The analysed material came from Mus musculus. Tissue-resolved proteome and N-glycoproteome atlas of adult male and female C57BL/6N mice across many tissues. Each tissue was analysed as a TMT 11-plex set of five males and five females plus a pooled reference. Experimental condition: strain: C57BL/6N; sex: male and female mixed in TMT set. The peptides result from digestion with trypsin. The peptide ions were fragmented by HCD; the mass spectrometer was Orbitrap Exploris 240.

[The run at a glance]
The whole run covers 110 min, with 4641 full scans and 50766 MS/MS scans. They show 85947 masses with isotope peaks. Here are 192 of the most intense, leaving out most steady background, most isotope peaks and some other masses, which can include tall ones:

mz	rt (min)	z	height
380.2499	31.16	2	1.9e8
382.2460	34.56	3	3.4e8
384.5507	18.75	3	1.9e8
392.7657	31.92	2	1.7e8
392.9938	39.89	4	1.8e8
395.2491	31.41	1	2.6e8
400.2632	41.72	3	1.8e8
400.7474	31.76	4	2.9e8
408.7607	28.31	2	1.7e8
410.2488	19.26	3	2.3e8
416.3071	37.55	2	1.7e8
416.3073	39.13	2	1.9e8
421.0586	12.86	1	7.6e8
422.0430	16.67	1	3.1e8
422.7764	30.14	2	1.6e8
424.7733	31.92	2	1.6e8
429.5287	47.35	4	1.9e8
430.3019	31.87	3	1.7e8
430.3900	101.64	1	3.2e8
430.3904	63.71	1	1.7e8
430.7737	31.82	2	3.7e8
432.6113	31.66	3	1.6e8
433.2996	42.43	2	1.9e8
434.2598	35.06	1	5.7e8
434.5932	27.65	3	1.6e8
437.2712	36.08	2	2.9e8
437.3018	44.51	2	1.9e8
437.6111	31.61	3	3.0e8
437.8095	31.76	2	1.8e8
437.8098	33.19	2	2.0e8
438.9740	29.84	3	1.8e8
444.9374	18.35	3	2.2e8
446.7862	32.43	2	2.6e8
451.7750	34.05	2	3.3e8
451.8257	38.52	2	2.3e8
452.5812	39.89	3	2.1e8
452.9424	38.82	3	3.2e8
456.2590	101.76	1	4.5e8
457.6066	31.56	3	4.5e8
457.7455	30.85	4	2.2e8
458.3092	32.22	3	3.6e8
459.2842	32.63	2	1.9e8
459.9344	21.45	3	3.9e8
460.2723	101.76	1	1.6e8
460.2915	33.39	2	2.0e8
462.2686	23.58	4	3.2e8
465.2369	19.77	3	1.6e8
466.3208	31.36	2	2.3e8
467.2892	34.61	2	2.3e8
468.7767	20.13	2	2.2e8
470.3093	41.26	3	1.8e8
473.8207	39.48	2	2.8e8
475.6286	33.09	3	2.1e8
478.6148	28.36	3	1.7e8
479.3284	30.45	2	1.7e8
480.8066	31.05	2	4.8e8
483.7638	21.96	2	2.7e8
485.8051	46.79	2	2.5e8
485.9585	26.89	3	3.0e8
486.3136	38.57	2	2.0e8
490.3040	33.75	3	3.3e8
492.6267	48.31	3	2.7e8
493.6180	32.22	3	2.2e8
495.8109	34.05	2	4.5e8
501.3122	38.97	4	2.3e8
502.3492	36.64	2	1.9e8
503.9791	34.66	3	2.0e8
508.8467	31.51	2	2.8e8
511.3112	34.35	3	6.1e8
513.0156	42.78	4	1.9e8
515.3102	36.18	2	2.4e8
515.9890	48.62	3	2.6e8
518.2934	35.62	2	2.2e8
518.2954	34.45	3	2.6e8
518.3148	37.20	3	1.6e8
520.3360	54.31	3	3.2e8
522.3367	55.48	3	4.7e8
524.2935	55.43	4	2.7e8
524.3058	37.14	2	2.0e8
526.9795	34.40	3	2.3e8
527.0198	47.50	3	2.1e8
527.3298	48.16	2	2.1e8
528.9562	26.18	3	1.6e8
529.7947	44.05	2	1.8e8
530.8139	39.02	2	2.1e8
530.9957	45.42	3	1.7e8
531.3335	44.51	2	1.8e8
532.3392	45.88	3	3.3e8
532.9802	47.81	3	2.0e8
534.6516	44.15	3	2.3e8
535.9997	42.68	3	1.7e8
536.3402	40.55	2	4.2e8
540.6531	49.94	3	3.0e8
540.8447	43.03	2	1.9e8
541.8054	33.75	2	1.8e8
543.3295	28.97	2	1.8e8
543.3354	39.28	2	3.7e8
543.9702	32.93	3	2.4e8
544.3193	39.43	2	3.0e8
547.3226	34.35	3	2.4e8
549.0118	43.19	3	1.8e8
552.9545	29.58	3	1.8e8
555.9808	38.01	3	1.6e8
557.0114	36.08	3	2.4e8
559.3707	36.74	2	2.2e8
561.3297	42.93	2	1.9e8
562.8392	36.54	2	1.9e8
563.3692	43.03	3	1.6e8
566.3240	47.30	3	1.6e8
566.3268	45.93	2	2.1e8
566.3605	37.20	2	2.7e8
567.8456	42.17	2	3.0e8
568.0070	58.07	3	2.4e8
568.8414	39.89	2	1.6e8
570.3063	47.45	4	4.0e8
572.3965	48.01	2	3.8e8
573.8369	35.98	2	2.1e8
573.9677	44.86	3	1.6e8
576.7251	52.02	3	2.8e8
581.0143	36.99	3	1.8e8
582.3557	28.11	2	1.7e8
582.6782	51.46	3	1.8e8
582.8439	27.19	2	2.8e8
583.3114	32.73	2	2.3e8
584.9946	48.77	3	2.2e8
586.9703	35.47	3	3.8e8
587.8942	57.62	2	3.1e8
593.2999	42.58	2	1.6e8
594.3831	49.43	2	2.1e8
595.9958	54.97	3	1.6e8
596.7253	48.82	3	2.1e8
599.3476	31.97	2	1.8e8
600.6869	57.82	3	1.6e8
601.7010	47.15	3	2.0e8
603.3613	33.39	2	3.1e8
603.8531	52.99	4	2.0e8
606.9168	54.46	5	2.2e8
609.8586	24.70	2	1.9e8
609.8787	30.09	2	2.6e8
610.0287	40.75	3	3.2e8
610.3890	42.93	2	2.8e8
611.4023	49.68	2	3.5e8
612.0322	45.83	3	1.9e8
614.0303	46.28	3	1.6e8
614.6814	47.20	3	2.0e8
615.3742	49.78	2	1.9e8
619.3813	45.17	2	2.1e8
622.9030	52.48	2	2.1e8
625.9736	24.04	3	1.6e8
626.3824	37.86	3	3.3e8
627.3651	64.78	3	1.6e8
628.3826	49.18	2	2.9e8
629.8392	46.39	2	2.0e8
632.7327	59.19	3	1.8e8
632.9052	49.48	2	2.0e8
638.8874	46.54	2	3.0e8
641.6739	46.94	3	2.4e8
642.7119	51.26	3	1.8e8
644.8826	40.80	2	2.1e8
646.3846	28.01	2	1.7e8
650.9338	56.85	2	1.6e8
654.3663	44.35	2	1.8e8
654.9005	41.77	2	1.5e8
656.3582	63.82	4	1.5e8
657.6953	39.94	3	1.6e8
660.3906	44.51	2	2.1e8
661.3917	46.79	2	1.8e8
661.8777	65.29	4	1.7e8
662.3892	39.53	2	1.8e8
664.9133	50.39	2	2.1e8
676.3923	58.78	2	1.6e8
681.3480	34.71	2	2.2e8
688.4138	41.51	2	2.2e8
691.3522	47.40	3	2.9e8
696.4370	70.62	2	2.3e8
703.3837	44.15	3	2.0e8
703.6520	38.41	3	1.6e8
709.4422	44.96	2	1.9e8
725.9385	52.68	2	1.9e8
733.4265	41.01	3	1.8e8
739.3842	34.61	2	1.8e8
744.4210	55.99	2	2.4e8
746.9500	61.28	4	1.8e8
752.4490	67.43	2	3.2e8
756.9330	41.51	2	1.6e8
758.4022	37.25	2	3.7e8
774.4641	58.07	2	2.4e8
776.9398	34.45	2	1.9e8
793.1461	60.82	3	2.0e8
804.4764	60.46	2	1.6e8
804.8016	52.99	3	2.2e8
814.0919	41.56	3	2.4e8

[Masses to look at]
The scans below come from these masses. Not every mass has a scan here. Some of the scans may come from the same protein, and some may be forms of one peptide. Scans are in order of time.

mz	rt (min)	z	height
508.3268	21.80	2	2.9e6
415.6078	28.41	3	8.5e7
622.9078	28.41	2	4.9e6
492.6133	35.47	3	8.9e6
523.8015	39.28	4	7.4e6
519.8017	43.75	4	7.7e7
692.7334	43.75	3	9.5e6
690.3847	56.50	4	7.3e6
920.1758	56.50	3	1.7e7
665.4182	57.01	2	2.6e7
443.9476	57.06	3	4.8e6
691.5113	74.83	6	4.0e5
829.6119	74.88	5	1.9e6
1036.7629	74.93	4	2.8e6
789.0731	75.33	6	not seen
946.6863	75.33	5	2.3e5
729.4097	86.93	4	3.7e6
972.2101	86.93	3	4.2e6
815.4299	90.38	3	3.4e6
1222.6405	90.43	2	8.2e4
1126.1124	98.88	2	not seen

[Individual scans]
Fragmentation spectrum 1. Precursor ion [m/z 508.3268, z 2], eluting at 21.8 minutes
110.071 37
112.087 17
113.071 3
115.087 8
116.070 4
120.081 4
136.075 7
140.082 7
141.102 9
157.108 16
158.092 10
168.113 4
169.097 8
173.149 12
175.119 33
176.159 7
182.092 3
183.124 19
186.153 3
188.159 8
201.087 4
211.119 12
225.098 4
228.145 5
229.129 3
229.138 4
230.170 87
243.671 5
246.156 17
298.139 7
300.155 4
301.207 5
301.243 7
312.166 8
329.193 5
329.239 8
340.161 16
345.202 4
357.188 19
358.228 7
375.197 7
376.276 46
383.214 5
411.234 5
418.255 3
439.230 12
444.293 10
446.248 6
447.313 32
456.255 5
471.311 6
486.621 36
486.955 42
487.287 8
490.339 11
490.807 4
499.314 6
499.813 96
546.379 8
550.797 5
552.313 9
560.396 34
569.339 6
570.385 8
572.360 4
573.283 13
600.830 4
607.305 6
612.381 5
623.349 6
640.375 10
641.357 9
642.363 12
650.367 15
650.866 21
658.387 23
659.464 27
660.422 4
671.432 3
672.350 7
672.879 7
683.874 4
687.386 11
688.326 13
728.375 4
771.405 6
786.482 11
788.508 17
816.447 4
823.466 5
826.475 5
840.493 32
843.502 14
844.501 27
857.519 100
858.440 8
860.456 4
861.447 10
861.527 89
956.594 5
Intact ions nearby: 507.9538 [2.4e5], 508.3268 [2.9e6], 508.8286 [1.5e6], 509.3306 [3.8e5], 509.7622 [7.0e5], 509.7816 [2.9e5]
Annotation:
- y1 +K[+229.1629], 376.276
- y2 +A, 447.313
- y3 +L, 560.396
- y4 +V, 659.464
- y5 +E, 788.508
- b2 +RA, 228.145
- b3 +E, 357.188
- b4 +V, 456.255
- b5 +L, 569.339
- b6 +A, 640.375
- b2-NH3, 211.119
- b3-NH3, 340.161
- b4-NH3, 439.230
- b5-NH3, 552.313
- b6-NH3, 623.349
- a3, 329.193
- a6, 612.381
- prec-NH3++, 499.813
- internal AEV, 300.155
- immonium R-NH3, 112.087
- tag ion, 230.170
Plausible peptides:
  RAEVLAK[+229.1629] | fairly confident, 95%
Protein: Delta-1-pyrroline-5-carboxylate dehydrogenase, mitochondrial (Aldh4a1, Q8CHT0) (or a close relative)

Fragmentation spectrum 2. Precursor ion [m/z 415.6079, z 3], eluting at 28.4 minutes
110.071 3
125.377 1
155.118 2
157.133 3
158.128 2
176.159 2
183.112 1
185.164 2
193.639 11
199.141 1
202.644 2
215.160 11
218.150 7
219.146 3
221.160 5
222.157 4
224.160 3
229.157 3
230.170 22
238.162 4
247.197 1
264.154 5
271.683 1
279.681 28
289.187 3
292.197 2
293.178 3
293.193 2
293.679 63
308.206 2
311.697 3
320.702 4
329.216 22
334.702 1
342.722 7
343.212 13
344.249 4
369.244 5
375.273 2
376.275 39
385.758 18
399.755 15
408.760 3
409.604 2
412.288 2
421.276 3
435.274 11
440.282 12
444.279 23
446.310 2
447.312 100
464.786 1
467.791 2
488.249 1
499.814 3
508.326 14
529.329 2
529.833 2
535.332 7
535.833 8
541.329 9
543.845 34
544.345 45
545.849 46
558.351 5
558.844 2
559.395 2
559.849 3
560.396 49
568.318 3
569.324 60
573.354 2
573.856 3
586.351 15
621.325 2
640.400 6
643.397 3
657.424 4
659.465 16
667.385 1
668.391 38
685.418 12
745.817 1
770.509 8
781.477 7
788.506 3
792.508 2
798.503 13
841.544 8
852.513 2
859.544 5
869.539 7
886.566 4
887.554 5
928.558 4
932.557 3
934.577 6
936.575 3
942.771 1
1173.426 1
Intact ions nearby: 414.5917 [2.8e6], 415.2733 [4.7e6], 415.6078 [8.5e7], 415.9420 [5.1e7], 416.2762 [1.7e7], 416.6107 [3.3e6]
Compared with scan 1, this peptide measures about 229.16 Da heavier. Recurring here: that scan's y1, y2, y3, y4 and y5. Shifted by that mass: that scan's b3 to 586.351, b4 to 685.418, b5 to 798.503, b6 to 869.539.
Annotation:
- y1 +K[+229.1629], 376.275
- y2 +A, 447.312
- y2++, 224.160
- y3 +L, 560.396
- y4 +V, 659.465
- y5 +E, 788.506
- y6 +A, 859.544
- b1++ +[+229.1629]-R, 193.639
- b2++ +A, 229.157
- b3 +E, 586.351
- b3++, 293.679
- b4 +V, 685.418
- b4++, 343.212
- b5 +L, 798.503
- b5++, 399.755
- b6 +A, 869.539
- b6++, 435.274
- b2-NH3, 440.282
- b3-NH3, 569.324
- b4-NH3, 668.391
- b4-NH3++, 334.702
- b5-NH3, 781.477
- b6-NH3, 852.513
- a3, 558.351
- a4, 657.424
- a5, 770.509
- a6, 841.544
- prec-H2O+++, 409.604
- tag ion, 230.170
Plausible peptides:
  [+229.1629]-RAEVLAK[+229.1629] | confident, 99%
Protein: Delta-1-pyrroline-5-carboxylate dehydrogenase, mitochondrial (Aldh4a1, Q8CHT0) (or a close relative)

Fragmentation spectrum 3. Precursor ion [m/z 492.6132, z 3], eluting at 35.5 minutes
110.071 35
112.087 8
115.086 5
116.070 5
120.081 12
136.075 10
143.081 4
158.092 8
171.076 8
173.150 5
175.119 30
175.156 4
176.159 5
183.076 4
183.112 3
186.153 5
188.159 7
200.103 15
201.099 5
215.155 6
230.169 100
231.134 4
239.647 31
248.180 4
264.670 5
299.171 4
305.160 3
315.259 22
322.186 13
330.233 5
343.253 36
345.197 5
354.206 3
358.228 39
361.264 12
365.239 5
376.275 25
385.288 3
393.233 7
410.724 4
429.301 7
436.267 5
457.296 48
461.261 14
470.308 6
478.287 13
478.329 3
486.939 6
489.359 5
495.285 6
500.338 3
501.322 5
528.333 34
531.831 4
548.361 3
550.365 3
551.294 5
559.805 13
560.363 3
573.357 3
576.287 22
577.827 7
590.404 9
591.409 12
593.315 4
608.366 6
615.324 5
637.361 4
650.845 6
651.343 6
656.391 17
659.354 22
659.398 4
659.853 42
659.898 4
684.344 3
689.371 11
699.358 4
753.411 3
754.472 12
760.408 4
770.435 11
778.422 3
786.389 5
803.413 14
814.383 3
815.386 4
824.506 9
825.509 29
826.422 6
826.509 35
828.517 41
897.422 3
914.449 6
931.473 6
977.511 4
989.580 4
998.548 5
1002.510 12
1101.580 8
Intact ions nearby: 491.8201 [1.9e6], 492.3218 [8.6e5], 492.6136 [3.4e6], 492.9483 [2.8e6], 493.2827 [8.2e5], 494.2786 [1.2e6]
Annotation:
- y1 +R, 175.119
- y2 +F, 322.186
- y3 +R, 478.287
- y3++, 239.647
- y4 +D, 593.315
- y6++ +NL, 410.724
- y9++ +VAQ, 559.805
- b1 +[+229.1629]-Q, 358.228
- b2 +V, 457.296
- b3 +A, 528.333
- b4 +Q, 656.391
- b5 +N, 770.435
- b7 +LD, 998.548
- b8++ +R, 577.827
- y1-NH3, 158.092
- y2-NH3, 305.160
- y3-NH3, 461.261
- y3-NH3++, 231.134
- y4-NH3, 576.287
- y5-NH3, 689.371
- y6-NH3, 803.413
- y7-NH3, 931.473
- y8-NH3, 1002.510
- y9-NH3, 1101.580
- y9-NH3++, 551.294
- b5-NH3, 753.411
- a1, 330.233
- a2, 429.301
- a3, 500.338
- prec-NH3+++, 486.939
- internal VAQ, 299.171
- immonium R-NH3, 112.087
- immonium F, 120.081
- tag ion, 230.169
Plausible peptides:
  [+229.1629]-QVAQNLDRFR | confident, 99%
Protein: Delta-1-pyrroline-5-carboxylate dehydrogenase, mitochondrial (Aldh4a1, Q8CHT0)

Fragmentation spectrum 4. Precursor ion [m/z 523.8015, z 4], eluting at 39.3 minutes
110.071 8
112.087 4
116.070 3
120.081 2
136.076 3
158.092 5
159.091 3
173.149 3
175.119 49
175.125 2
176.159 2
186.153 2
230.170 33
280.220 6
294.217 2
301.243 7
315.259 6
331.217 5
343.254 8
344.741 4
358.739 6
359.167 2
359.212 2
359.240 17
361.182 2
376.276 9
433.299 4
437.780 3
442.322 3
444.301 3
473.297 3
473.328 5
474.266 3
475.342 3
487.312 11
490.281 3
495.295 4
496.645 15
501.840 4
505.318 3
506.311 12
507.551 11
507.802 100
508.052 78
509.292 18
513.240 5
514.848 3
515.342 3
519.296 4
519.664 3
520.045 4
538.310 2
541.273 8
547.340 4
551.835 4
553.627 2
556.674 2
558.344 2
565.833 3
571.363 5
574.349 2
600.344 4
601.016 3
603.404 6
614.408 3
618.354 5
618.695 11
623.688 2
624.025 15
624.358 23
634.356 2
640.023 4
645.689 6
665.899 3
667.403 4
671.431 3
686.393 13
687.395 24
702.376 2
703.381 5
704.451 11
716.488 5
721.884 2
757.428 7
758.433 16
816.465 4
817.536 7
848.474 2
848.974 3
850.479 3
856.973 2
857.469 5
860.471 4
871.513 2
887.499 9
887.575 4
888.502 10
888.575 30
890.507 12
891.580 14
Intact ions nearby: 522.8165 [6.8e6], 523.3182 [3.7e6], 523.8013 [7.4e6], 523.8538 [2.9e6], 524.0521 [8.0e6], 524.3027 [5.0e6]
Annotation:
- y1 +R, 175.119
- y3 +AD, 361.182
- y7++, 538.310
- y7+++, 359.212
- b1++ +[+229.1629]-K[+229.1629], 294.217
- b2++ +E, 358.739
- b4++ +WD, 509.292
- b5++ +L, 565.833
- b6+++ +K[+229.1629], 496.645
- b10+++, 640.023
- y1-NH3, 158.092
- y5-CH4SO, 541.273
- y7-CH4SO++, 506.311
- prec-CH4SO++++, 507.802
- prec-H2O++++, 519.296
- immonium R-NH3, 112.087
- immonium W, 159.091
- tag ion, 230.170
- prec-CH4SO++++ isotope, 508.052
Plausible peptides:
  [+229.1629]-K[+229.1629]EWDLK[+229.1629]PM[+15.9949]ADR | fairly confident, 90%
Protein: Delta-1-pyrroline-5-carboxylate dehydrogenase, mitochondrial (Aldh4a1, Q8CHT0)
Likely interfering peptide: [+229.1629]-IVEDAIR (2+, m/z 522.82): y3 359.240, b2 442.322, y4 474.266, b3 571.363, b4 686.393, y6 702.376, b5 757.428

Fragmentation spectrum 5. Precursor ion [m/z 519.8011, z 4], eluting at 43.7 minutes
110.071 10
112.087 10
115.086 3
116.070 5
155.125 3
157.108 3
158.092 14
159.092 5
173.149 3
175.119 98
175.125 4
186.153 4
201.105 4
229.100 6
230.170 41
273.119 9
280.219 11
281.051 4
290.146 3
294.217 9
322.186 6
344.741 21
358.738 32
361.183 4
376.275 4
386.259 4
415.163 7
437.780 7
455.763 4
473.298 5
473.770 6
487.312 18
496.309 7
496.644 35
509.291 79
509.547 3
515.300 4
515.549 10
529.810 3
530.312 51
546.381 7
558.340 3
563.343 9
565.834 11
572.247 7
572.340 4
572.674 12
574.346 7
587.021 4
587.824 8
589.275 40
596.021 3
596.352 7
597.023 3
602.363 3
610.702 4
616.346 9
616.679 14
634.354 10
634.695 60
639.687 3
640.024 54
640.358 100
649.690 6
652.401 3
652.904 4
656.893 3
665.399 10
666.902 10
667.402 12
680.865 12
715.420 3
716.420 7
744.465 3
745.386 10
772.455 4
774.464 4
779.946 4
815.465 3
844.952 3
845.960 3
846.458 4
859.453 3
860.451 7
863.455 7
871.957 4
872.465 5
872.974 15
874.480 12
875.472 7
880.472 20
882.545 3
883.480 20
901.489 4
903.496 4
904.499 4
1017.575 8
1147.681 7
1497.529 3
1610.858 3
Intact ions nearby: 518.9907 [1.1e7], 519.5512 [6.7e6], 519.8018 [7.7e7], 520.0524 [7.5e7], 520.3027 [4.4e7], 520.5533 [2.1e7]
Against scan 4, the neutral mass is about 16.00 Da lighter. Shared peaks include scan 4's b1++, b2++, b4++, b5++, b6+++, y1 and y3. Shifted by that mass, divided by the ion's charge: scan 4's b10+++ to 634.695, y7++ to 530.312.
Annotation:
- y1 +R, 175.119
- y2 +D, 290.146
- y3 +A, 361.183
- y5 +PM, 589.275
- y6++ +K[+229.1629], 473.770
- y7++ +L, 530.312
- y8++ +D, 587.824
- y9++ +W, 680.865
- y10++ +E, 745.386
- b1++ +[+229.1629]-K[+229.1629], 294.217
- b2++ +E, 358.738
- b4 +WD, 1017.575
- b4++, 509.291
- b5++ +L, 565.834
- b6++ +K[+229.1629], 744.465
- b6+++, 496.644
- b8+++ +PM, 572.674
- b9+++ +A, 596.352
- b10+++ +D, 634.695
- y1-H2O, 157.108
- y1-NH3, 158.092
- y2-NH3, 273.119
- y5-NH3, 572.247
- prec-H2O++++, 515.300
- prec-NH3++++, 515.549
- internal PM-CO, 201.105
- internal PM, 229.100
- internal PMAD, 415.163
- internal WDLK[+229.1629], 772.455
- immonium R-NH3, 112.087
- immonium W, 159.092
- tag ion, 230.170
Plausible peptides:
  [+229.1629]-K[+229.1629]EWDLK[+229.1629]PMADR | confident, 99%
Protein: Delta-1-pyrroline-5-carboxylate dehydrogenase, mitochondrial (Aldh4a1, Q8CHT0)

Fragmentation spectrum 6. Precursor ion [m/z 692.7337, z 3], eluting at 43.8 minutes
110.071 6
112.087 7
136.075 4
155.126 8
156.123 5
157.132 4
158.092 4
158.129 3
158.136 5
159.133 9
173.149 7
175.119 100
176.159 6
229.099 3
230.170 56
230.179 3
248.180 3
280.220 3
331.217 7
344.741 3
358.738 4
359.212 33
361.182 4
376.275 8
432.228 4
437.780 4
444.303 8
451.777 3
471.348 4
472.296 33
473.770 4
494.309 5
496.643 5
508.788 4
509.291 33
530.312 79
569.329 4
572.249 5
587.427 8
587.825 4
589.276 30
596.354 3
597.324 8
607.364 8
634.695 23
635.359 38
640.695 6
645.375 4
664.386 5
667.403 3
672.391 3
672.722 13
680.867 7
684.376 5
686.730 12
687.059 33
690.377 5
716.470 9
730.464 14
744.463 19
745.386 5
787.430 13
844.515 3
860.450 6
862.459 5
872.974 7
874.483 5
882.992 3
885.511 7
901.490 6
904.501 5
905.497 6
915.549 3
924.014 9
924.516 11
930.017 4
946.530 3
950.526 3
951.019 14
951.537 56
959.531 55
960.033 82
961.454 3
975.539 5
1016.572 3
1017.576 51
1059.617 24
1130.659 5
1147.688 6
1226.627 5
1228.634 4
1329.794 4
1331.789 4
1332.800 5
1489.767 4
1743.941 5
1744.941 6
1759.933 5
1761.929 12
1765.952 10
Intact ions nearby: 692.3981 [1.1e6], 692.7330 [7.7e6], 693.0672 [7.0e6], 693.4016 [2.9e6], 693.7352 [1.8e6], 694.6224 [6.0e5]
Same neutral mass as scan 5, in a different charge state and at about the same time. Recurring here: scan 5's y1, y3, y5, y6++, y7++, y8++, y9++ and y10++.
Annotation:
- y1 +R, 175.119
- y3 +AD, 361.182
- y5 +PM, 589.276
- y6 +K[+229.1629], 946.530
- y6++, 473.770
- y7 +L, 1059.617
- y7++, 530.312
- y8++ +D, 587.825
- y9++ +W, 680.867
- y10 +E, 1489.767
- y10++, 745.386
- b1 +[+229.1629]-K[+229.1629], 587.427
- b2 +E, 716.470
- b2++, 358.738
- b3++ +W, 451.777
- b4 +D, 1017.576
- b4++, 509.291
- b5 +L, 1130.659
- b6++ +K[+229.1629], 744.463
- b10++, 951.537
- y1-NH3, 158.092
- y5-NH3, 572.249
- prec-H2O+++, 686.730
- prec-NH3+++, 687.059
- internal PM, 229.099
- internal LK[+229.1629], 471.348
- immonium R-NH3, 112.087
- tag ion, 230.170
Plausible peptides:
  [+229.1629]-K[+229.1629]EWDLK[+229.1629]PMADR | confident, 99%
Protein: Delta-1-pyrroline-5-carboxylate dehydrogenase, mitochondrial (Aldh4a1, Q8CHT0)

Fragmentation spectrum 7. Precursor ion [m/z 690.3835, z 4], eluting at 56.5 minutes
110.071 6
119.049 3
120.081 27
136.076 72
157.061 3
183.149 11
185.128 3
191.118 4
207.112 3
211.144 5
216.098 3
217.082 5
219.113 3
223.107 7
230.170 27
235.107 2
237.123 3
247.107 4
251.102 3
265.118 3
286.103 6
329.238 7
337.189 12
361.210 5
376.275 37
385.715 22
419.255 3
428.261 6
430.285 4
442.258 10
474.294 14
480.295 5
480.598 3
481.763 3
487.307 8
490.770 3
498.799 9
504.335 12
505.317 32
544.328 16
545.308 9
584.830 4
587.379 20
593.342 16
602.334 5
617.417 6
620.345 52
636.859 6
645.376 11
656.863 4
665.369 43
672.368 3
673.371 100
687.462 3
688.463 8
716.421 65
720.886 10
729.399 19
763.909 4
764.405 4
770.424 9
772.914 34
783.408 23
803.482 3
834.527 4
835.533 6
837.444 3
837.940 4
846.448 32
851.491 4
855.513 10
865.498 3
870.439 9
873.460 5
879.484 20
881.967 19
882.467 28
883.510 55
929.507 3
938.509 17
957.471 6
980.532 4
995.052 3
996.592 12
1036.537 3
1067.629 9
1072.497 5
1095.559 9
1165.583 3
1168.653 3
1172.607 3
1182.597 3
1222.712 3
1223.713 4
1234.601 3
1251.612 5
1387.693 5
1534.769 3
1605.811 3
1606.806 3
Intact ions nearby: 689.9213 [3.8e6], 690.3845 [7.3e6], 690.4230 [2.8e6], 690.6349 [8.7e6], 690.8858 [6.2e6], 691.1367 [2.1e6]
Annotation:
- y1 +K[+229.1629], 376.275
- y2 +Q, 504.335
- y3 +L, 617.417
- y5 +DA, 803.482
- y6++ +R, 480.295
- y8++ +PE, 593.342
- y9++ +S, 636.859
- y10++ +G, 665.369
- y11++ +Q, 729.399
- y12++ +S, 772.914
- y13++ +F, 846.448
- y14++ +A, 881.967
- y15++ +L, 938.509
- y16++ +I, 995.052
- b1 +[+229.1629]-V, 329.238
- b2 +T, 430.285
- b3 +N, 544.328
- b4 +E, 673.371
- b5 +P, 770.424
- b6 +I, 883.510
- b7 +L, 996.592
- b8 +A, 1067.629
- y2-NH3, 487.307
- y8-NH3, 1168.653
- y8-NH3++, 584.830
- y11-NH3++, 720.886
- y12-H2O++, 763.909
- y12-NH3++, 764.405
- y13-H2O++, 837.444
- y13-NH3++, 837.940
- y14-NH3++, 873.460
- y15-H2O++, 929.507
- b6-H2O, 865.498
- a4, 645.376
- a6, 855.513
- internal PI-CO, 183.149
- internal LA, 185.128
- internal AF-CO, 191.118
- internal FS-CO, 207.112
- internal PI, 211.144
- internal TN, 216.098
- internal AF, 219.113
- internal FS, 235.107
- immonium F, 120.081
- tag ion, 230.170
- y14++ isotope, 882.467
Plausible peptides:
  [+229.1629]-VTNEPILAFSQGSPERDALQK[+229.1629] | confident, 99%
Protein: Delta-1-pyrroline-5-carboxylate dehydrogenase, mitochondrial (Aldh4a1, Q8CHT0)

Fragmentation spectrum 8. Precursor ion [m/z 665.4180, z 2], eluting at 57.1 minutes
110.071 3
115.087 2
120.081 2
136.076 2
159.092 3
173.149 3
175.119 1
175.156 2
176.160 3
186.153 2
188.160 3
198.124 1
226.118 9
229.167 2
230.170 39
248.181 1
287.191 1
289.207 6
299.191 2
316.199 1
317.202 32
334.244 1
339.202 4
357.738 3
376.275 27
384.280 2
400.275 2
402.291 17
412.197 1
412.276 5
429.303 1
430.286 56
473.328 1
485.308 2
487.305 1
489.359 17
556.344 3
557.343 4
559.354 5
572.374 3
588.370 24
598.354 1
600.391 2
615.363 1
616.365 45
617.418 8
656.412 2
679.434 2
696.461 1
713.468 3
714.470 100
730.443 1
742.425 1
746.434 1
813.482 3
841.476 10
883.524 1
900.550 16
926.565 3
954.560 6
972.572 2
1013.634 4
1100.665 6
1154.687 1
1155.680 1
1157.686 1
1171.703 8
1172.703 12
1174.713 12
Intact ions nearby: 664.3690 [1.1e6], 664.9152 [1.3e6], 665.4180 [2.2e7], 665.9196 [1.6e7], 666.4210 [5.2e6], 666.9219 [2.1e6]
Annotation:
- y1 +K[+229.1629], 376.275
- y2 +I, 489.359
- y3 +Q, 617.418
- y4 +P, 714.470
- y4++, 357.738
- y5 +W, 900.550
- y6 +L, 1013.634
- b1 +[+229.1629]-S, 317.202
- b2 +L, 430.286
- b3 +W, 616.365
- b5 +PQ, 841.476
- b6 +I, 954.560
- y3-NH3, 600.391
- y4-H2O, 696.461
- y5-NH3, 883.524
- b2-H2O, 412.276
- b3-H2O, 598.354
- a1, 289.207
- a2, 402.291
- a3, 588.370
- a5, 813.482
- a6, 926.565
- prec-H2O++, 656.412
- internal PQ-CO, 198.124
- internal PQ, 226.118
- internal PQI, 339.202
- internal WPQ, 412.197
- immonium W, 159.092
- tag ion, 230.170
Plausible peptides:
  [+229.1629]-SLWPQIK[+229.1629] | confident, 99%
Protein: Delta-1-pyrroline-5-carboxylate dehydrogenase, mitochondrial (Aldh4a1, Q8CHT0)

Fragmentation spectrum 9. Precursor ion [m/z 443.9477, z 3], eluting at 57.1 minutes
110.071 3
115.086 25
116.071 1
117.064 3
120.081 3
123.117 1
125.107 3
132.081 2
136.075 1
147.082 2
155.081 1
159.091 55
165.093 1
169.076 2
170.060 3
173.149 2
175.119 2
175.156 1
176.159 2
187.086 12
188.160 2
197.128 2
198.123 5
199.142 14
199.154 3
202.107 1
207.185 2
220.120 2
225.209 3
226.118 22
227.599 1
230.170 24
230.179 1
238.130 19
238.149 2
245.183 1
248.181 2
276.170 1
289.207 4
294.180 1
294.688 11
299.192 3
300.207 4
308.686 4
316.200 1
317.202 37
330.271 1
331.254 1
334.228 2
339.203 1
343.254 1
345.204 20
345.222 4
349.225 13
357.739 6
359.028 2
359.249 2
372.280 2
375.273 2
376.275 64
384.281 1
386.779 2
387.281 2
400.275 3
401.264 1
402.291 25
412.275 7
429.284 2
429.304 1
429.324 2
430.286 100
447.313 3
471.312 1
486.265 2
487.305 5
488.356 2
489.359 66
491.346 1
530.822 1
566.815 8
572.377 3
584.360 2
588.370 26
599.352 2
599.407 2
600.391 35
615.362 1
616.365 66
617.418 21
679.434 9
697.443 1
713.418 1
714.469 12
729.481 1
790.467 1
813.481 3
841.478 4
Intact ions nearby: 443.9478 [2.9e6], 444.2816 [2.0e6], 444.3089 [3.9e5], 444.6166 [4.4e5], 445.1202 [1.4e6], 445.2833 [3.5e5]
Same neutral mass as scan 8, at another charge and at about the same time. The peaks in common include that scan's b2, b3, b5, y1, y2, y3, y4 and y4++.
Annotation:
- y1 +K[+229.1629], 376.275
- y2 +I, 489.359
- y2++, 245.183
- y3 +Q, 617.418
- y4 +P, 714.469
- y4++, 357.739
- b1 +[+229.1629]-S, 317.202
- b2 +L, 430.286
- b3 +W, 616.365
- b4 +P, 713.418
- b5 +Q, 841.478
- y1-NH3, 359.249
- y3-H2O, 599.407
- y3-NH3, 600.391
- y4-NH3, 697.443
- y4-NH3++, 349.225
- b2-H2O, 412.275
- a1, 289.207
- a2, 402.291
- a3, 588.370
- a5, 813.481
- internal PQ-CO, 198.123
- internal PQ, 226.118
- internal PQI, 339.203
- immonium W, 159.091
- tag ion, 230.170
Plausible peptides:
  [+229.1629]-SLWPQIK[+229.1629] | confident, 99%
Protein: Delta-1-pyrroline-5-carboxylate dehydrogenase, mitochondrial (Aldh4a1, Q8CHT0)

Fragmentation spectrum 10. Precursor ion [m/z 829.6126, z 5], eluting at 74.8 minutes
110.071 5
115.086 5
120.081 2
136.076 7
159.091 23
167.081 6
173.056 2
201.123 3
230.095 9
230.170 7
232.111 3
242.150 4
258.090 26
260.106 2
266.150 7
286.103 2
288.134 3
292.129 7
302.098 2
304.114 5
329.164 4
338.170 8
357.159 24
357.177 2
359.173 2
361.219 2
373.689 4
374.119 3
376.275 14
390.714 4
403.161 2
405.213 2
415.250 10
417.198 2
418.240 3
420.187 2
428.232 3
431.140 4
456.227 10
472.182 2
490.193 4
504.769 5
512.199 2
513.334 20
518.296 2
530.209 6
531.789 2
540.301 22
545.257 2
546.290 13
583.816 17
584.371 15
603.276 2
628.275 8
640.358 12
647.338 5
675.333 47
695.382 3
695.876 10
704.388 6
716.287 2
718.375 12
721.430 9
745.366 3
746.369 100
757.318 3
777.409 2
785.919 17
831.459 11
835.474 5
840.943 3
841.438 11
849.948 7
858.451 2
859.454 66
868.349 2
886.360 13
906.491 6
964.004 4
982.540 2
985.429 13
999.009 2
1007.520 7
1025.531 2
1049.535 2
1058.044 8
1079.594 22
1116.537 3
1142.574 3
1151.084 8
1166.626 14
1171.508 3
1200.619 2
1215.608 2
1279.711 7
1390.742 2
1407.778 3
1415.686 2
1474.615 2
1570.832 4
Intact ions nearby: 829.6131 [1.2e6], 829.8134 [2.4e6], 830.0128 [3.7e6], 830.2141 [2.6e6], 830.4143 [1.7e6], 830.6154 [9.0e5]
Annotation:
- y1 +K[+229.1629], 376.275
- y2 +H, 513.334
- y3 +A, 584.371
- y4 +H, 721.430
- y4++, 361.219
- y5 +N, 835.474
- y5++, 418.240
- y6 +F, 982.540
- y7 +P, 1079.594
- y7++, 540.301
- y8 +S, 1166.626
- y8++, 583.816
- y9 +L, 1279.711
- y9++, 640.358
- y10 +Q, 1407.778
- y10++, 704.388
- y11 +Y, 1570.832
- y11++, 785.919
- y12++ +Q, 849.948
- y13++ +I, 906.491
- y14++ +D, 964.004
- y15++ +S, 1007.520
- y16++ +T, 1058.044
- y17++ +W, 1151.084
- y18++ +V, 1200.619
- y22++, 1415.686
- b2 +[+229.1629]-GQ, 415.250
- b3 +M, 546.290
- b4 +E, 675.333
- b5 +A, 746.369
- b6 +I, 859.454
- b8 +PC[+57.0215], 1116.537
- b9 +V, 1215.608
- y7-NH3++, 531.789
- y10-NH3, 1390.742
- y10-H2O++, 695.382
- y10-NH3++, 695.876
- y11-NH3++, 777.409
- y12-H2O++, 840.943
- y15-NH3++, 999.009
- y16-NH3++, 1049.535
- y17-NH3++, 1142.574
- b6-H2O, 841.438
- a3, 518.296
- a4, 647.338
- a5, 718.375
- a6, 831.459
- internal GD, 173.056
- internal LS, 201.123
- internal PC[+57.0215]-CO, 230.095
- internal QM-CO, 232.111
- internal IQ, 242.150
- internal PC[+57.0215], 258.090
- internal QM, 260.106
- internal TSD-H2O, 286.103
- internal WT, 288.134
- internal QY, 292.129
- internal GDE, 302.098
- internal TSD, 304.114
- internal PC[+57.0215]V, 357.159
- internal DIQ, 357.177
- internal C[+57.0215]VV, 359.173
- internal DEE, 374.119
- internal IQY, 405.213
- internal TSDI, 417.198
- internal QYQ, 420.187
- internal GDEE, 431.140
- internal PC[+57.0215]VV, 456.227
- internal WTSD, 490.193
- internal PC[+57.0215]VVGD, 628.275
- immonium H, 110.071
- immonium F, 120.081
- immonium Y, 136.076
- immonium W, 159.091
- tag ion, 230.170
Plausible peptides:
  [+229.1629]-GQMEAIPC[+57.0215]VVGDEEVWTSDIQYQLSPFNHAHK[+229.1629] | confident, 99%
Protein: Delta-1-pyrroline-5-carboxylate dehydrogenase, mitochondrial (Aldh4a1, Q8CHT0)

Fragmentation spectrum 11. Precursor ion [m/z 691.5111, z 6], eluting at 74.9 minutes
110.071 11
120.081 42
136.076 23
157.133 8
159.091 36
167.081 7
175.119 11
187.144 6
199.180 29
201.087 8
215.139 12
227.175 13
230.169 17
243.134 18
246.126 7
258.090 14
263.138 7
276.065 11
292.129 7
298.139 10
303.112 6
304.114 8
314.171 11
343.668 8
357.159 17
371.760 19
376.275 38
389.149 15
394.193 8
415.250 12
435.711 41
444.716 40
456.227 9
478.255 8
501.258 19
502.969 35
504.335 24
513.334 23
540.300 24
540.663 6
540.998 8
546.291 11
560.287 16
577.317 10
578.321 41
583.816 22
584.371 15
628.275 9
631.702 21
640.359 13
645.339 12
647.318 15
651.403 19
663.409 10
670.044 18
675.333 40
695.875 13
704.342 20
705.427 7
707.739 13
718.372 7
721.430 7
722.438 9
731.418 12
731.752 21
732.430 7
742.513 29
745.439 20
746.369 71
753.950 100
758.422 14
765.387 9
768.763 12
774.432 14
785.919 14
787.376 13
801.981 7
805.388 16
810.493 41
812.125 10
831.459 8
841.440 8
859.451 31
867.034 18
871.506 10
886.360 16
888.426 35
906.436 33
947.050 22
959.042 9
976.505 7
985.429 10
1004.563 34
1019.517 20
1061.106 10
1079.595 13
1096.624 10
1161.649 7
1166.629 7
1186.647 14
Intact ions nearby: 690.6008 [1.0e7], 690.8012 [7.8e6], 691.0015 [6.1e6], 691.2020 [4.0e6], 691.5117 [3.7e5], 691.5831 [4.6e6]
The same neutral mass as scan 10, at another charge and at about the same time. Recurring here: scan 10's y3, y4, y7, y7++, y8, y8++, y9++ and y11++.
Annotation:
- y1 +K[+229.1629], 376.275
- y2 +H, 513.334
- y3 +A, 584.371
- y4 +H, 721.430
- y7 +PFN, 1079.595
- y7++, 540.300
- y8 +S, 1166.629
- y8++, 583.816
- y9++ +L, 640.359
- y11++ +YQ, 785.919
- b2 +[+229.1629]-GQ, 415.250
- b3 +M, 546.291
- b4 +E, 675.333
- b5 +A, 746.369
- b6 +I, 859.451
- y10-NH3++, 695.875
- b6-H2O, 841.440
- a5, 718.372
- a6, 831.459
- internal TSD, 304.114
- internal EAI, 314.171
- internal PC[+57.0215]V, 357.159
- internal QME, 389.149
- internal PC[+57.0215]VV, 456.227
- internal PC[+57.0215]VVGD, 628.275
- immonium H, 110.071
- immonium F, 120.081
- immonium Y, 136.076
- immonium W, 159.091
- tag ion, 230.169
Plausible peptides:
  [+229.1629]-GQMEAIPC[+57.0215]VVGDEEVWTSDIQYQLSPFNHAHK[+229.1629] | fairly confident, 90%
Protein: Delta-1-pyrroline-5-carboxylate dehydrogenase, mitochondrial (Aldh4a1, Q8CHT0)
Likely interfering peptide: [+229.1629]-DGSASGTTLLEALDC[+57.0215]ILPPTRPTDK[+229.1629]PLR (5+, m/z 691.38): y1 175.119, b4 560.287, b5 647.318, b6 704.342, y4 742.513, b7 805.388, b8 906.436, b9 1019.517

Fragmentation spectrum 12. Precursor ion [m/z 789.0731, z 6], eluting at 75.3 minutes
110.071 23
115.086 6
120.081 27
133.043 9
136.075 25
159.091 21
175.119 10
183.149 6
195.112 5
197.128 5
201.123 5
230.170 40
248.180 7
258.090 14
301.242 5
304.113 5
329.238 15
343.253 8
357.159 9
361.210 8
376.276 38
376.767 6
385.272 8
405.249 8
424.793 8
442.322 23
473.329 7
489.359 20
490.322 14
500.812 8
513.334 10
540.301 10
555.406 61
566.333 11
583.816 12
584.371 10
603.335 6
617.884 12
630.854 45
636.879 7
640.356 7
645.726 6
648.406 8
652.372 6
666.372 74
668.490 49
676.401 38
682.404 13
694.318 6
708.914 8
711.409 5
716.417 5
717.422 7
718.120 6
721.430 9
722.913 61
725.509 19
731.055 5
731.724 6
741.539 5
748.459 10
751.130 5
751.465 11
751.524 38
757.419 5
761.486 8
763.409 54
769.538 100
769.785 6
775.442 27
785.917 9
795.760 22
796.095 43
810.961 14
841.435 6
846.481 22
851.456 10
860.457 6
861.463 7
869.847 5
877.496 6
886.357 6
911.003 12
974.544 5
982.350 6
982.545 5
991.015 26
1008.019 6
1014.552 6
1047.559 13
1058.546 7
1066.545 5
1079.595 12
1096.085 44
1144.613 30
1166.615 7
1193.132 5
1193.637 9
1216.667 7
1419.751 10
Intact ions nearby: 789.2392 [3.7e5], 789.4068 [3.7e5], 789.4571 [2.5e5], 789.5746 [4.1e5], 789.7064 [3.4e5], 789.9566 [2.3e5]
Against scan 10, this peptide measures about 585.37 Da heavier. Shared peaks include scan 10's y4, y6, y7, y7++, y8, y8++, y9++ and y11++.
Annotation:
- y1 +K[+229.1629], 376.276
- y2 +H, 513.334
- y3 +A, 584.371
- y4 +H, 721.430
- y6 +FN, 982.545
- y7 +P, 1079.595
- y7++, 540.301
- y8 +S, 1166.615
- y8++, 583.816
- y9++ +L, 640.356
- y11++ +YQ, 785.917
- b5++, 500.812
- b6++ +M, 566.333
- b7++ +E, 630.854
- b8++ +A, 666.372
- b9++ +I, 722.913
- b11++ +PC[+57.0215], 851.456
- y12-NH3++, 841.435
- internal TSD, 304.113
- internal PC[+57.0215]V, 357.159
- immonium H, 110.071
- immonium F, 120.081
- immonium C(cam), 133.043
- immonium Y, 136.075
- immonium W, 159.091
- tag ion, 230.170
Plausible peptides:
  [+229.1629]-DLK[+229.1629]GQMEAIPC[+57.0215]VVGDEEVWTSDIQYQLSPFNHAHK[+229.1629] | fairly confident, 90%
Protein: Delta-1-pyrroline-5-carboxylate dehydrogenase, mitochondrial (Aldh4a1, Q8CHT0)
Likely interfering peptide: [+229.1629]-VILITPPPLC[+57.0215]EAAWEK[+229.1629]EC[+57.0215]VLK[+229.1629] (4+, m/z 789.21): b2 442.322, y2 489.359, b3 555.406, b4 668.490, y4 748.459, b5 769.538, y5 877.496

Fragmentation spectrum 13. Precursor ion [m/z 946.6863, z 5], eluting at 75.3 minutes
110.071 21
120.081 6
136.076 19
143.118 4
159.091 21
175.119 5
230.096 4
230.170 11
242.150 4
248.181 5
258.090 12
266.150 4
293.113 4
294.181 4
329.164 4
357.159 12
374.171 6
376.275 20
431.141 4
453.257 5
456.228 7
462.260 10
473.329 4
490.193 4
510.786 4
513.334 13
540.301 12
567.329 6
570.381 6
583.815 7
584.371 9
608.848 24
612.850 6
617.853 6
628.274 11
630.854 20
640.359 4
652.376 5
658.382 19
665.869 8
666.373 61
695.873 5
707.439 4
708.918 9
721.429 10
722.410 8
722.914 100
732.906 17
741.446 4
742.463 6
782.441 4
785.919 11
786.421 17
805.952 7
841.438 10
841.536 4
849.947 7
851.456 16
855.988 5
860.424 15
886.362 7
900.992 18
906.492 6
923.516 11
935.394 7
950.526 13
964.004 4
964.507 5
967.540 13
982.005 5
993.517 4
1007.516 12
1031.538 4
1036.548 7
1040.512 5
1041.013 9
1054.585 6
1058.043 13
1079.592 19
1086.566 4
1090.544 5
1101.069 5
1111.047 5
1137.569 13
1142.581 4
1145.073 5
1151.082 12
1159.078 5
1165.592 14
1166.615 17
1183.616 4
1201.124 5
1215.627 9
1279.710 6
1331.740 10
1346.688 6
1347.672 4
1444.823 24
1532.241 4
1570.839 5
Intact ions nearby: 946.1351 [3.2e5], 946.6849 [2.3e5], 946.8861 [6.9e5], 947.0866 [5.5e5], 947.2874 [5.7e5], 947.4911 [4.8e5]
The same neutral mass as scan 12, in a different charge state and at about the same time. The peaks in common include that scan's y3, y4, y7, y7++, y8, y8++, y9++ and y11++.
Annotation:
- y1 +K[+229.1629], 376.275
- y2 +H, 513.334
- y3 +A, 584.371
- y4 +H, 721.429
- y7 +PFN, 1079.592
- y7++, 540.301
- y8 +S, 1166.615
- y8++, 583.815
- y9 +L, 1279.710
- y9++, 640.359
- y11 +YQ, 1570.839
- y11++, 785.919
- y12++ +Q, 849.947
- y13++ +I, 906.492
- y14++ +D, 964.004
- y15++ +S, 1007.516
- y16++ +T, 1058.043
- y17++ +W, 1151.082
- b7++, 630.854
- b8 +A, 1331.740
- b8++, 666.373
- b9 +I, 1444.823
- b9++, 722.914
- b11++ +PC[+57.0215], 851.456
- b12++ +V, 900.992
- b13++ +V, 950.526
- b15++ +GD, 1036.548
- b16++ +E, 1101.069
- b17++ +E, 1165.592
- y10-NH3++, 695.873
- y12-NH3++, 841.438
- internal PC[+57.0215]-CO, 230.096
- internal IQ, 242.150
- internal PC[+57.0215], 258.090
- internal PC[+57.0215]V, 357.159
- internal GDEE, 431.141
- internal PC[+57.0215]VV, 456.228
- internal WTSD, 490.193
- internal PC[+57.0215]VVGD, 628.274
- immonium H, 110.071
- immonium F, 120.081
- immonium Y, 136.076
- immonium W, 159.091
- tag ion, 230.170
- y11++ isotope, 786.421
- y14++ isotope, 964.507
Plausible peptides:
  [+229.1629]-DLK[+229.1629]GQMEAIPC[+57.0215]VVGDEEVWTSDIQYQLSPFNHAHK[+229.1629] | confident, 99%
Protein: Delta-1-pyrroline-5-carboxylate dehydrogenase, mitochondrial (Aldh4a1, Q8CHT0)

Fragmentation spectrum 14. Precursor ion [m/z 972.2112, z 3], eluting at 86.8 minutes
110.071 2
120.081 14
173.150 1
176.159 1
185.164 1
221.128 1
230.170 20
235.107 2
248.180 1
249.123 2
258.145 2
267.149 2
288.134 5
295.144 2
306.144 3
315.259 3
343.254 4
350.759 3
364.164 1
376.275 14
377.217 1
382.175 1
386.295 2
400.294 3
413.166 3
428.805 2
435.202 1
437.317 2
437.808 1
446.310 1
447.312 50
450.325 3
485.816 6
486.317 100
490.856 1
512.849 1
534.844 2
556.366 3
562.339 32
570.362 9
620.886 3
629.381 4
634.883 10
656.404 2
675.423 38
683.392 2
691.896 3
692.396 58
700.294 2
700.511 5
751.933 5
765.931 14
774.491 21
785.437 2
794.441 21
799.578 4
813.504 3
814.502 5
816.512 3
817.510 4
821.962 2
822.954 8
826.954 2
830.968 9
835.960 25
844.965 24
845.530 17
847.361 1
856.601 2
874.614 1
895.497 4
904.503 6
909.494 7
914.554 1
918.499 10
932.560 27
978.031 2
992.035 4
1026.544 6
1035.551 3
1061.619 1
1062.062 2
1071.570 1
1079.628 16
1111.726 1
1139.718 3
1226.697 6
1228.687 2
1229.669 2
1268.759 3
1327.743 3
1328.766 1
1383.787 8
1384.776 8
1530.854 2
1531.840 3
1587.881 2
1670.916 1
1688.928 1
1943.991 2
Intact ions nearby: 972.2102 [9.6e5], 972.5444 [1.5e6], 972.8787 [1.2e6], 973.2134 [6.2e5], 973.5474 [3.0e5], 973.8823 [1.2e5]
Annotation:
- y1 +K[+229.1629], 376.275
- y2 +A, 447.312
- y3 +D, 562.339
- y4 +I, 675.423
- y5 +V, 774.491
- y6 +A, 845.530
- y7 +S, 932.560
- y8 +F, 1079.628
- y9 +F, 1226.697
- y10 +T, 1327.743
- y11 +G, 1384.776
- y12 +F, 1531.840
- y16, 1943.991
- b1 +[+229.1629]-I, 343.254
- b2 +K[+229.1629], 700.511
- b2++, 350.759
- b3 +V, 799.578
- b3++, 400.294
- b4 +G, 856.601
- b4++, 428.805
- b5++ +D, 486.317
- b6++ +P, 534.844
- b7 +A, 1139.718
- b7++, 570.362
- b8 +E, 1268.759
- b8++, 634.883
- b9 +D, 1383.787
- b9++, 692.396
- b10 +F, 1530.854
- b10++, 765.931
- b11 +G, 1587.881
- b11++, 794.441
- b12 +T, 1688.928
- b12++, 844.965
- b13++ +F, 918.499
- b14++ +F, 992.035
- b15++ +S, 1035.551
- y7-H2O, 914.554
- y8-H2O, 1061.619
- b9-H2O++, 683.392
- b11-H2O++, 785.437
- b12-H2O, 1670.916
- b12-H2O++, 835.960
- b13-H2O++, 909.494
- b15-H2O++, 1026.544
- b16-H2O++, 1062.062
- a1, 315.259
- a7, 1111.726
- internal TF-CO, 221.128
- internal FS, 235.107
- internal TF, 249.123
- internal SAV, 258.145
- internal FF-CO, 267.149
- internal FGT-H2O, 288.134
- internal FF, 295.144
- internal FGT, 306.144
- internal FFS-H2O, 364.164
- internal FFS, 382.175
- internal DPAE, 413.166
- internal K[+229.1629]VGD, 629.381
- immonium F, 120.081
- tag ion, 230.170
Plausible peptides:
  [+229.1629]-IK[+229.1629]VGDPAEDFGTFFSAVIDAK[+229.1629] | confident, 99%
Protein: Delta-1-pyrroline-5-carboxylate dehydrogenase, mitochondrial (Aldh4a1, Q8CHT0)

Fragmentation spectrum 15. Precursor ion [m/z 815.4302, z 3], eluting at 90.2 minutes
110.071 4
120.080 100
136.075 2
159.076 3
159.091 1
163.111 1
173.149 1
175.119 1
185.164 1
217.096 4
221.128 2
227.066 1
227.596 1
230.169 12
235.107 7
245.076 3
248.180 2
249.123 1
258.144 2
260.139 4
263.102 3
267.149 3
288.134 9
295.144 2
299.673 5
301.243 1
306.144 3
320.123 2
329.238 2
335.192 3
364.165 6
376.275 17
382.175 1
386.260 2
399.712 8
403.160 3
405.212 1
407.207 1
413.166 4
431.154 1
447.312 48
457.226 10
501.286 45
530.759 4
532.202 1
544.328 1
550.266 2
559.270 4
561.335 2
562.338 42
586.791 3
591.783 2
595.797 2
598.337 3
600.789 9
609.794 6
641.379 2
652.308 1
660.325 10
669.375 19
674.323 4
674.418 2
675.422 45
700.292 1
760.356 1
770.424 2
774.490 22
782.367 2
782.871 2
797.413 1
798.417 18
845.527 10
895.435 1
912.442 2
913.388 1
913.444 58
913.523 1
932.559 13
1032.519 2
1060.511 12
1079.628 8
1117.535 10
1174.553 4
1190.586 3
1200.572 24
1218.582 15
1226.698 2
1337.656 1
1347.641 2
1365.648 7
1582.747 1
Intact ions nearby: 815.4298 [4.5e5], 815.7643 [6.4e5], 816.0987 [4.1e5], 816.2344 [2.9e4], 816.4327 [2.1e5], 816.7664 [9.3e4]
Against scan 14, this peptide measures about 470.34 Da lighter. Recurring here: scan 14's y2, y3, y4, y5, y6, y7, y8 and y9. Shifted by that mass: scan 14's b3 to 329.238 (b1 here), b4 to 386.260 (b2 here), b7 to 669.375 (b5 here), b8 to 798.417 (b6 here), b9 to 913.444 (b7 here).
Annotation:
- y1 +K[+229.1629], 376.275
- y2 +A, 447.312
- y3 +D, 562.338
- y4 +I, 675.422
- y5 +V, 774.490
- y6 +A, 845.527
- y7 +S, 932.559
- y8 +F, 1079.628
- y9 +F, 1226.698
- b1 +[+229.1629]-V, 329.238
- b2 +G, 386.260
- b3 +D, 501.286
- b4 +P, 598.337
- b5 +A, 669.375
- b6 +E, 798.417
- b7 +D, 913.444
- b8 +F, 1060.511
- b9 +G, 1117.535
- b10 +T, 1218.582
- b11 +F, 1365.648
- y3-H2O, 544.328
- b7-H2O, 895.435
- b10-H2O, 1200.572
- b11-H2O, 1347.641
- a1, 301.243
- a5, 641.379
- a6, 770.424
- a8, 1032.519
- a10, 1190.586
- a11, 1337.656
- internal GT, 159.076
- internal FS-H2O, 217.096
- internal TF-CO, 221.128
- internal ED-H2O, 227.066
- internal FS, 235.107
- internal ED, 245.076
- internal TF, 249.123
- internal SAV, 258.144
- internal DF, 263.102
- internal FF-CO, 267.149
- internal FGT-H2O, 288.134
- internal FF, 295.144
- internal FGT, 306.144
- internal DFG, 320.123
- internal FFS-H2O, 364.165
- internal FFS, 382.175
- internal FSAV, 405.212
- internal DPAE, 413.166
- immonium F, 120.080
- tag ion, 230.169
Plausible peptides:
  [+229.1629]-VGDPAEDFGTFFSAVIDAK[+229.1629] | confident, 99%
Protein: Delta-1-pyrroline-5-carboxylate dehydrogenase, mitochondrial (Aldh4a1, Q8CHT0)

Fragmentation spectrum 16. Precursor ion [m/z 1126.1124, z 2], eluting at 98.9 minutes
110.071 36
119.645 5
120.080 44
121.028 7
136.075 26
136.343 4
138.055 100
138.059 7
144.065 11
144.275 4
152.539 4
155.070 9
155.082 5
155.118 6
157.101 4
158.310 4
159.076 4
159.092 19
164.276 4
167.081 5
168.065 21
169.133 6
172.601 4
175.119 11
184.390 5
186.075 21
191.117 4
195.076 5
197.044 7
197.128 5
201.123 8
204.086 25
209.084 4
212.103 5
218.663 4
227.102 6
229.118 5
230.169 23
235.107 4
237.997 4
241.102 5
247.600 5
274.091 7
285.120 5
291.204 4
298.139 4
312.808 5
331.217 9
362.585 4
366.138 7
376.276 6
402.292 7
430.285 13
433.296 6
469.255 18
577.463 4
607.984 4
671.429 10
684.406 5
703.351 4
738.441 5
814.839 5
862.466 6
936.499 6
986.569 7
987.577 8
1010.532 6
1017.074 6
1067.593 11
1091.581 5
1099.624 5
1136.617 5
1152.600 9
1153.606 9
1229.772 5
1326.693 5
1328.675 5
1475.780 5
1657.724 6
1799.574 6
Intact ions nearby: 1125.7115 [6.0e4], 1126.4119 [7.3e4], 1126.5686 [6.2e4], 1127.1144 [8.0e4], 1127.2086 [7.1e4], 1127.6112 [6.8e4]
Annotation:
- y1 +R, 175.119
- y3 +FF, 469.255
- y8, 1010.532
- y10 +AA, 1152.600
- b1 +[+229.1629]-T, 331.217
- b2 +V, 430.285
- b4 +IQ, 671.429
- b8, 1099.624
- a2, 402.292
- immonium F, 120.080
- tag ion, 230.169
- y10 isotope, 1153.606
Plausible peptides:
  [+229.1629]-TVIQAEIDAAAELIDFFR | fairly confident, 90%
Protein: Delta-1-pyrroline-5-carboxylate dehydrogenase, mitochondrial (Aldh4a1, Q8CHT0)

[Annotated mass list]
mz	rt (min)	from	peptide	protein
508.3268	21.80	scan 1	RAEVLAK[+229.1629]	Aldh4a1 (or a close relative)
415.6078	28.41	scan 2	[+229.1629]-RAEVLAK[+229.1629]	Aldh4a1 (or a close relative)
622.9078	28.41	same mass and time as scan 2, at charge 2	[+229.1629]-RAEVLAK[+229.1629]	Aldh4a1 (or a close relative)
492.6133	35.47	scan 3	[+229.1629]-QVAQNLDRFR	Aldh4a1
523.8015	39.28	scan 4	[+229.1629]-K[+229.1629]EWDLK[+229.1629]PM[+15.9949]ADR	Aldh4a1
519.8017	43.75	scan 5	[+229.1629]-K[+229.1629]EWDLK[+229.1629]PMADR	Aldh4a1
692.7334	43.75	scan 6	[+229.1629]-K[+229.1629]EWDLK[+229.1629]PMADR	Aldh4a1
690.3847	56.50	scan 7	[+229.1629]-VTNEPILAFSQGSPERDALQK[+229.1629]	Aldh4a1
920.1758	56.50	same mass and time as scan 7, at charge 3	[+229.1629]-VTNEPILAFSQGSPERDALQK[+229.1629]	Aldh4a1
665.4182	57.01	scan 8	[+229.1629]-SLWPQIK[+229.1629]	Aldh4a1
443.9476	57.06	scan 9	[+229.1629]-SLWPQIK[+229.1629]	Aldh4a1
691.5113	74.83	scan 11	[+229.1629]-GQMEAIPC[+57.0215]VVGDEEVWTSDIQYQLSPFNHAHK[+229.1629]	Aldh4a1
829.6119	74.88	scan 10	[+229.1629]-GQMEAIPC[+57.0215]VVGDEEVWTSDIQYQLSPFNHAHK[+229.1629]	Aldh4a1
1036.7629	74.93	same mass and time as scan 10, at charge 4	[+229.1629]-GQMEAIPC[+57.0215]VVGDEEVWTSDIQYQLSPFNHAHK[+229.1629]	Aldh4a1
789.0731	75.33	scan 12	[+229.1629]-DLK[+229.1629]GQMEAIPC[+57.0215]VVGDEEVWTSDIQYQLSPFNHAHK[+229.1629]	Aldh4a1
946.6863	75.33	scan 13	[+229.1629]-DLK[+229.1629]GQMEAIPC[+57.0215]VVGDEEVWTSDIQYQLSPFNHAHK[+229.1629]	Aldh4a1
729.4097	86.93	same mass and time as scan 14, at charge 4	[+229.1629]-IK[+229.1629]VGDPAEDFGTFFSAVIDAK[+229.1629]	Aldh4a1
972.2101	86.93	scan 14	[+229.1629]-IK[+229.1629]VGDPAEDFGTFFSAVIDAK[+229.1629]	Aldh4a1
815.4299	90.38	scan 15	[+229.1629]-VGDPAEDFGTFFSAVIDAK[+229.1629]	Aldh4a1
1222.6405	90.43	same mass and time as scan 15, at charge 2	[+229.1629]-VGDPAEDFGTFFSAVIDAK[+229.1629]	Aldh4a1
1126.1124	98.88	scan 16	[+229.1629]-TVIQAEIDAAAELIDFFR	Aldh4a1

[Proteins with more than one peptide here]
- Scans 1, 2, 3, 4, 5, 6, 7, 8, 9, 10, 11, 12, 13, 14, 15 and 16: 10 peptides of Delta-1-pyrroline-5-carboxylate dehydrogenase, mitochondrial (Aldh4a1, Q8CHT0). These scans cover residues 31-51, 55-89, 113-123, 139-145, 153-170, 296-305, 358-364 and 374-394 of its 562 residues. 1 of the peptides could also come from a close relative.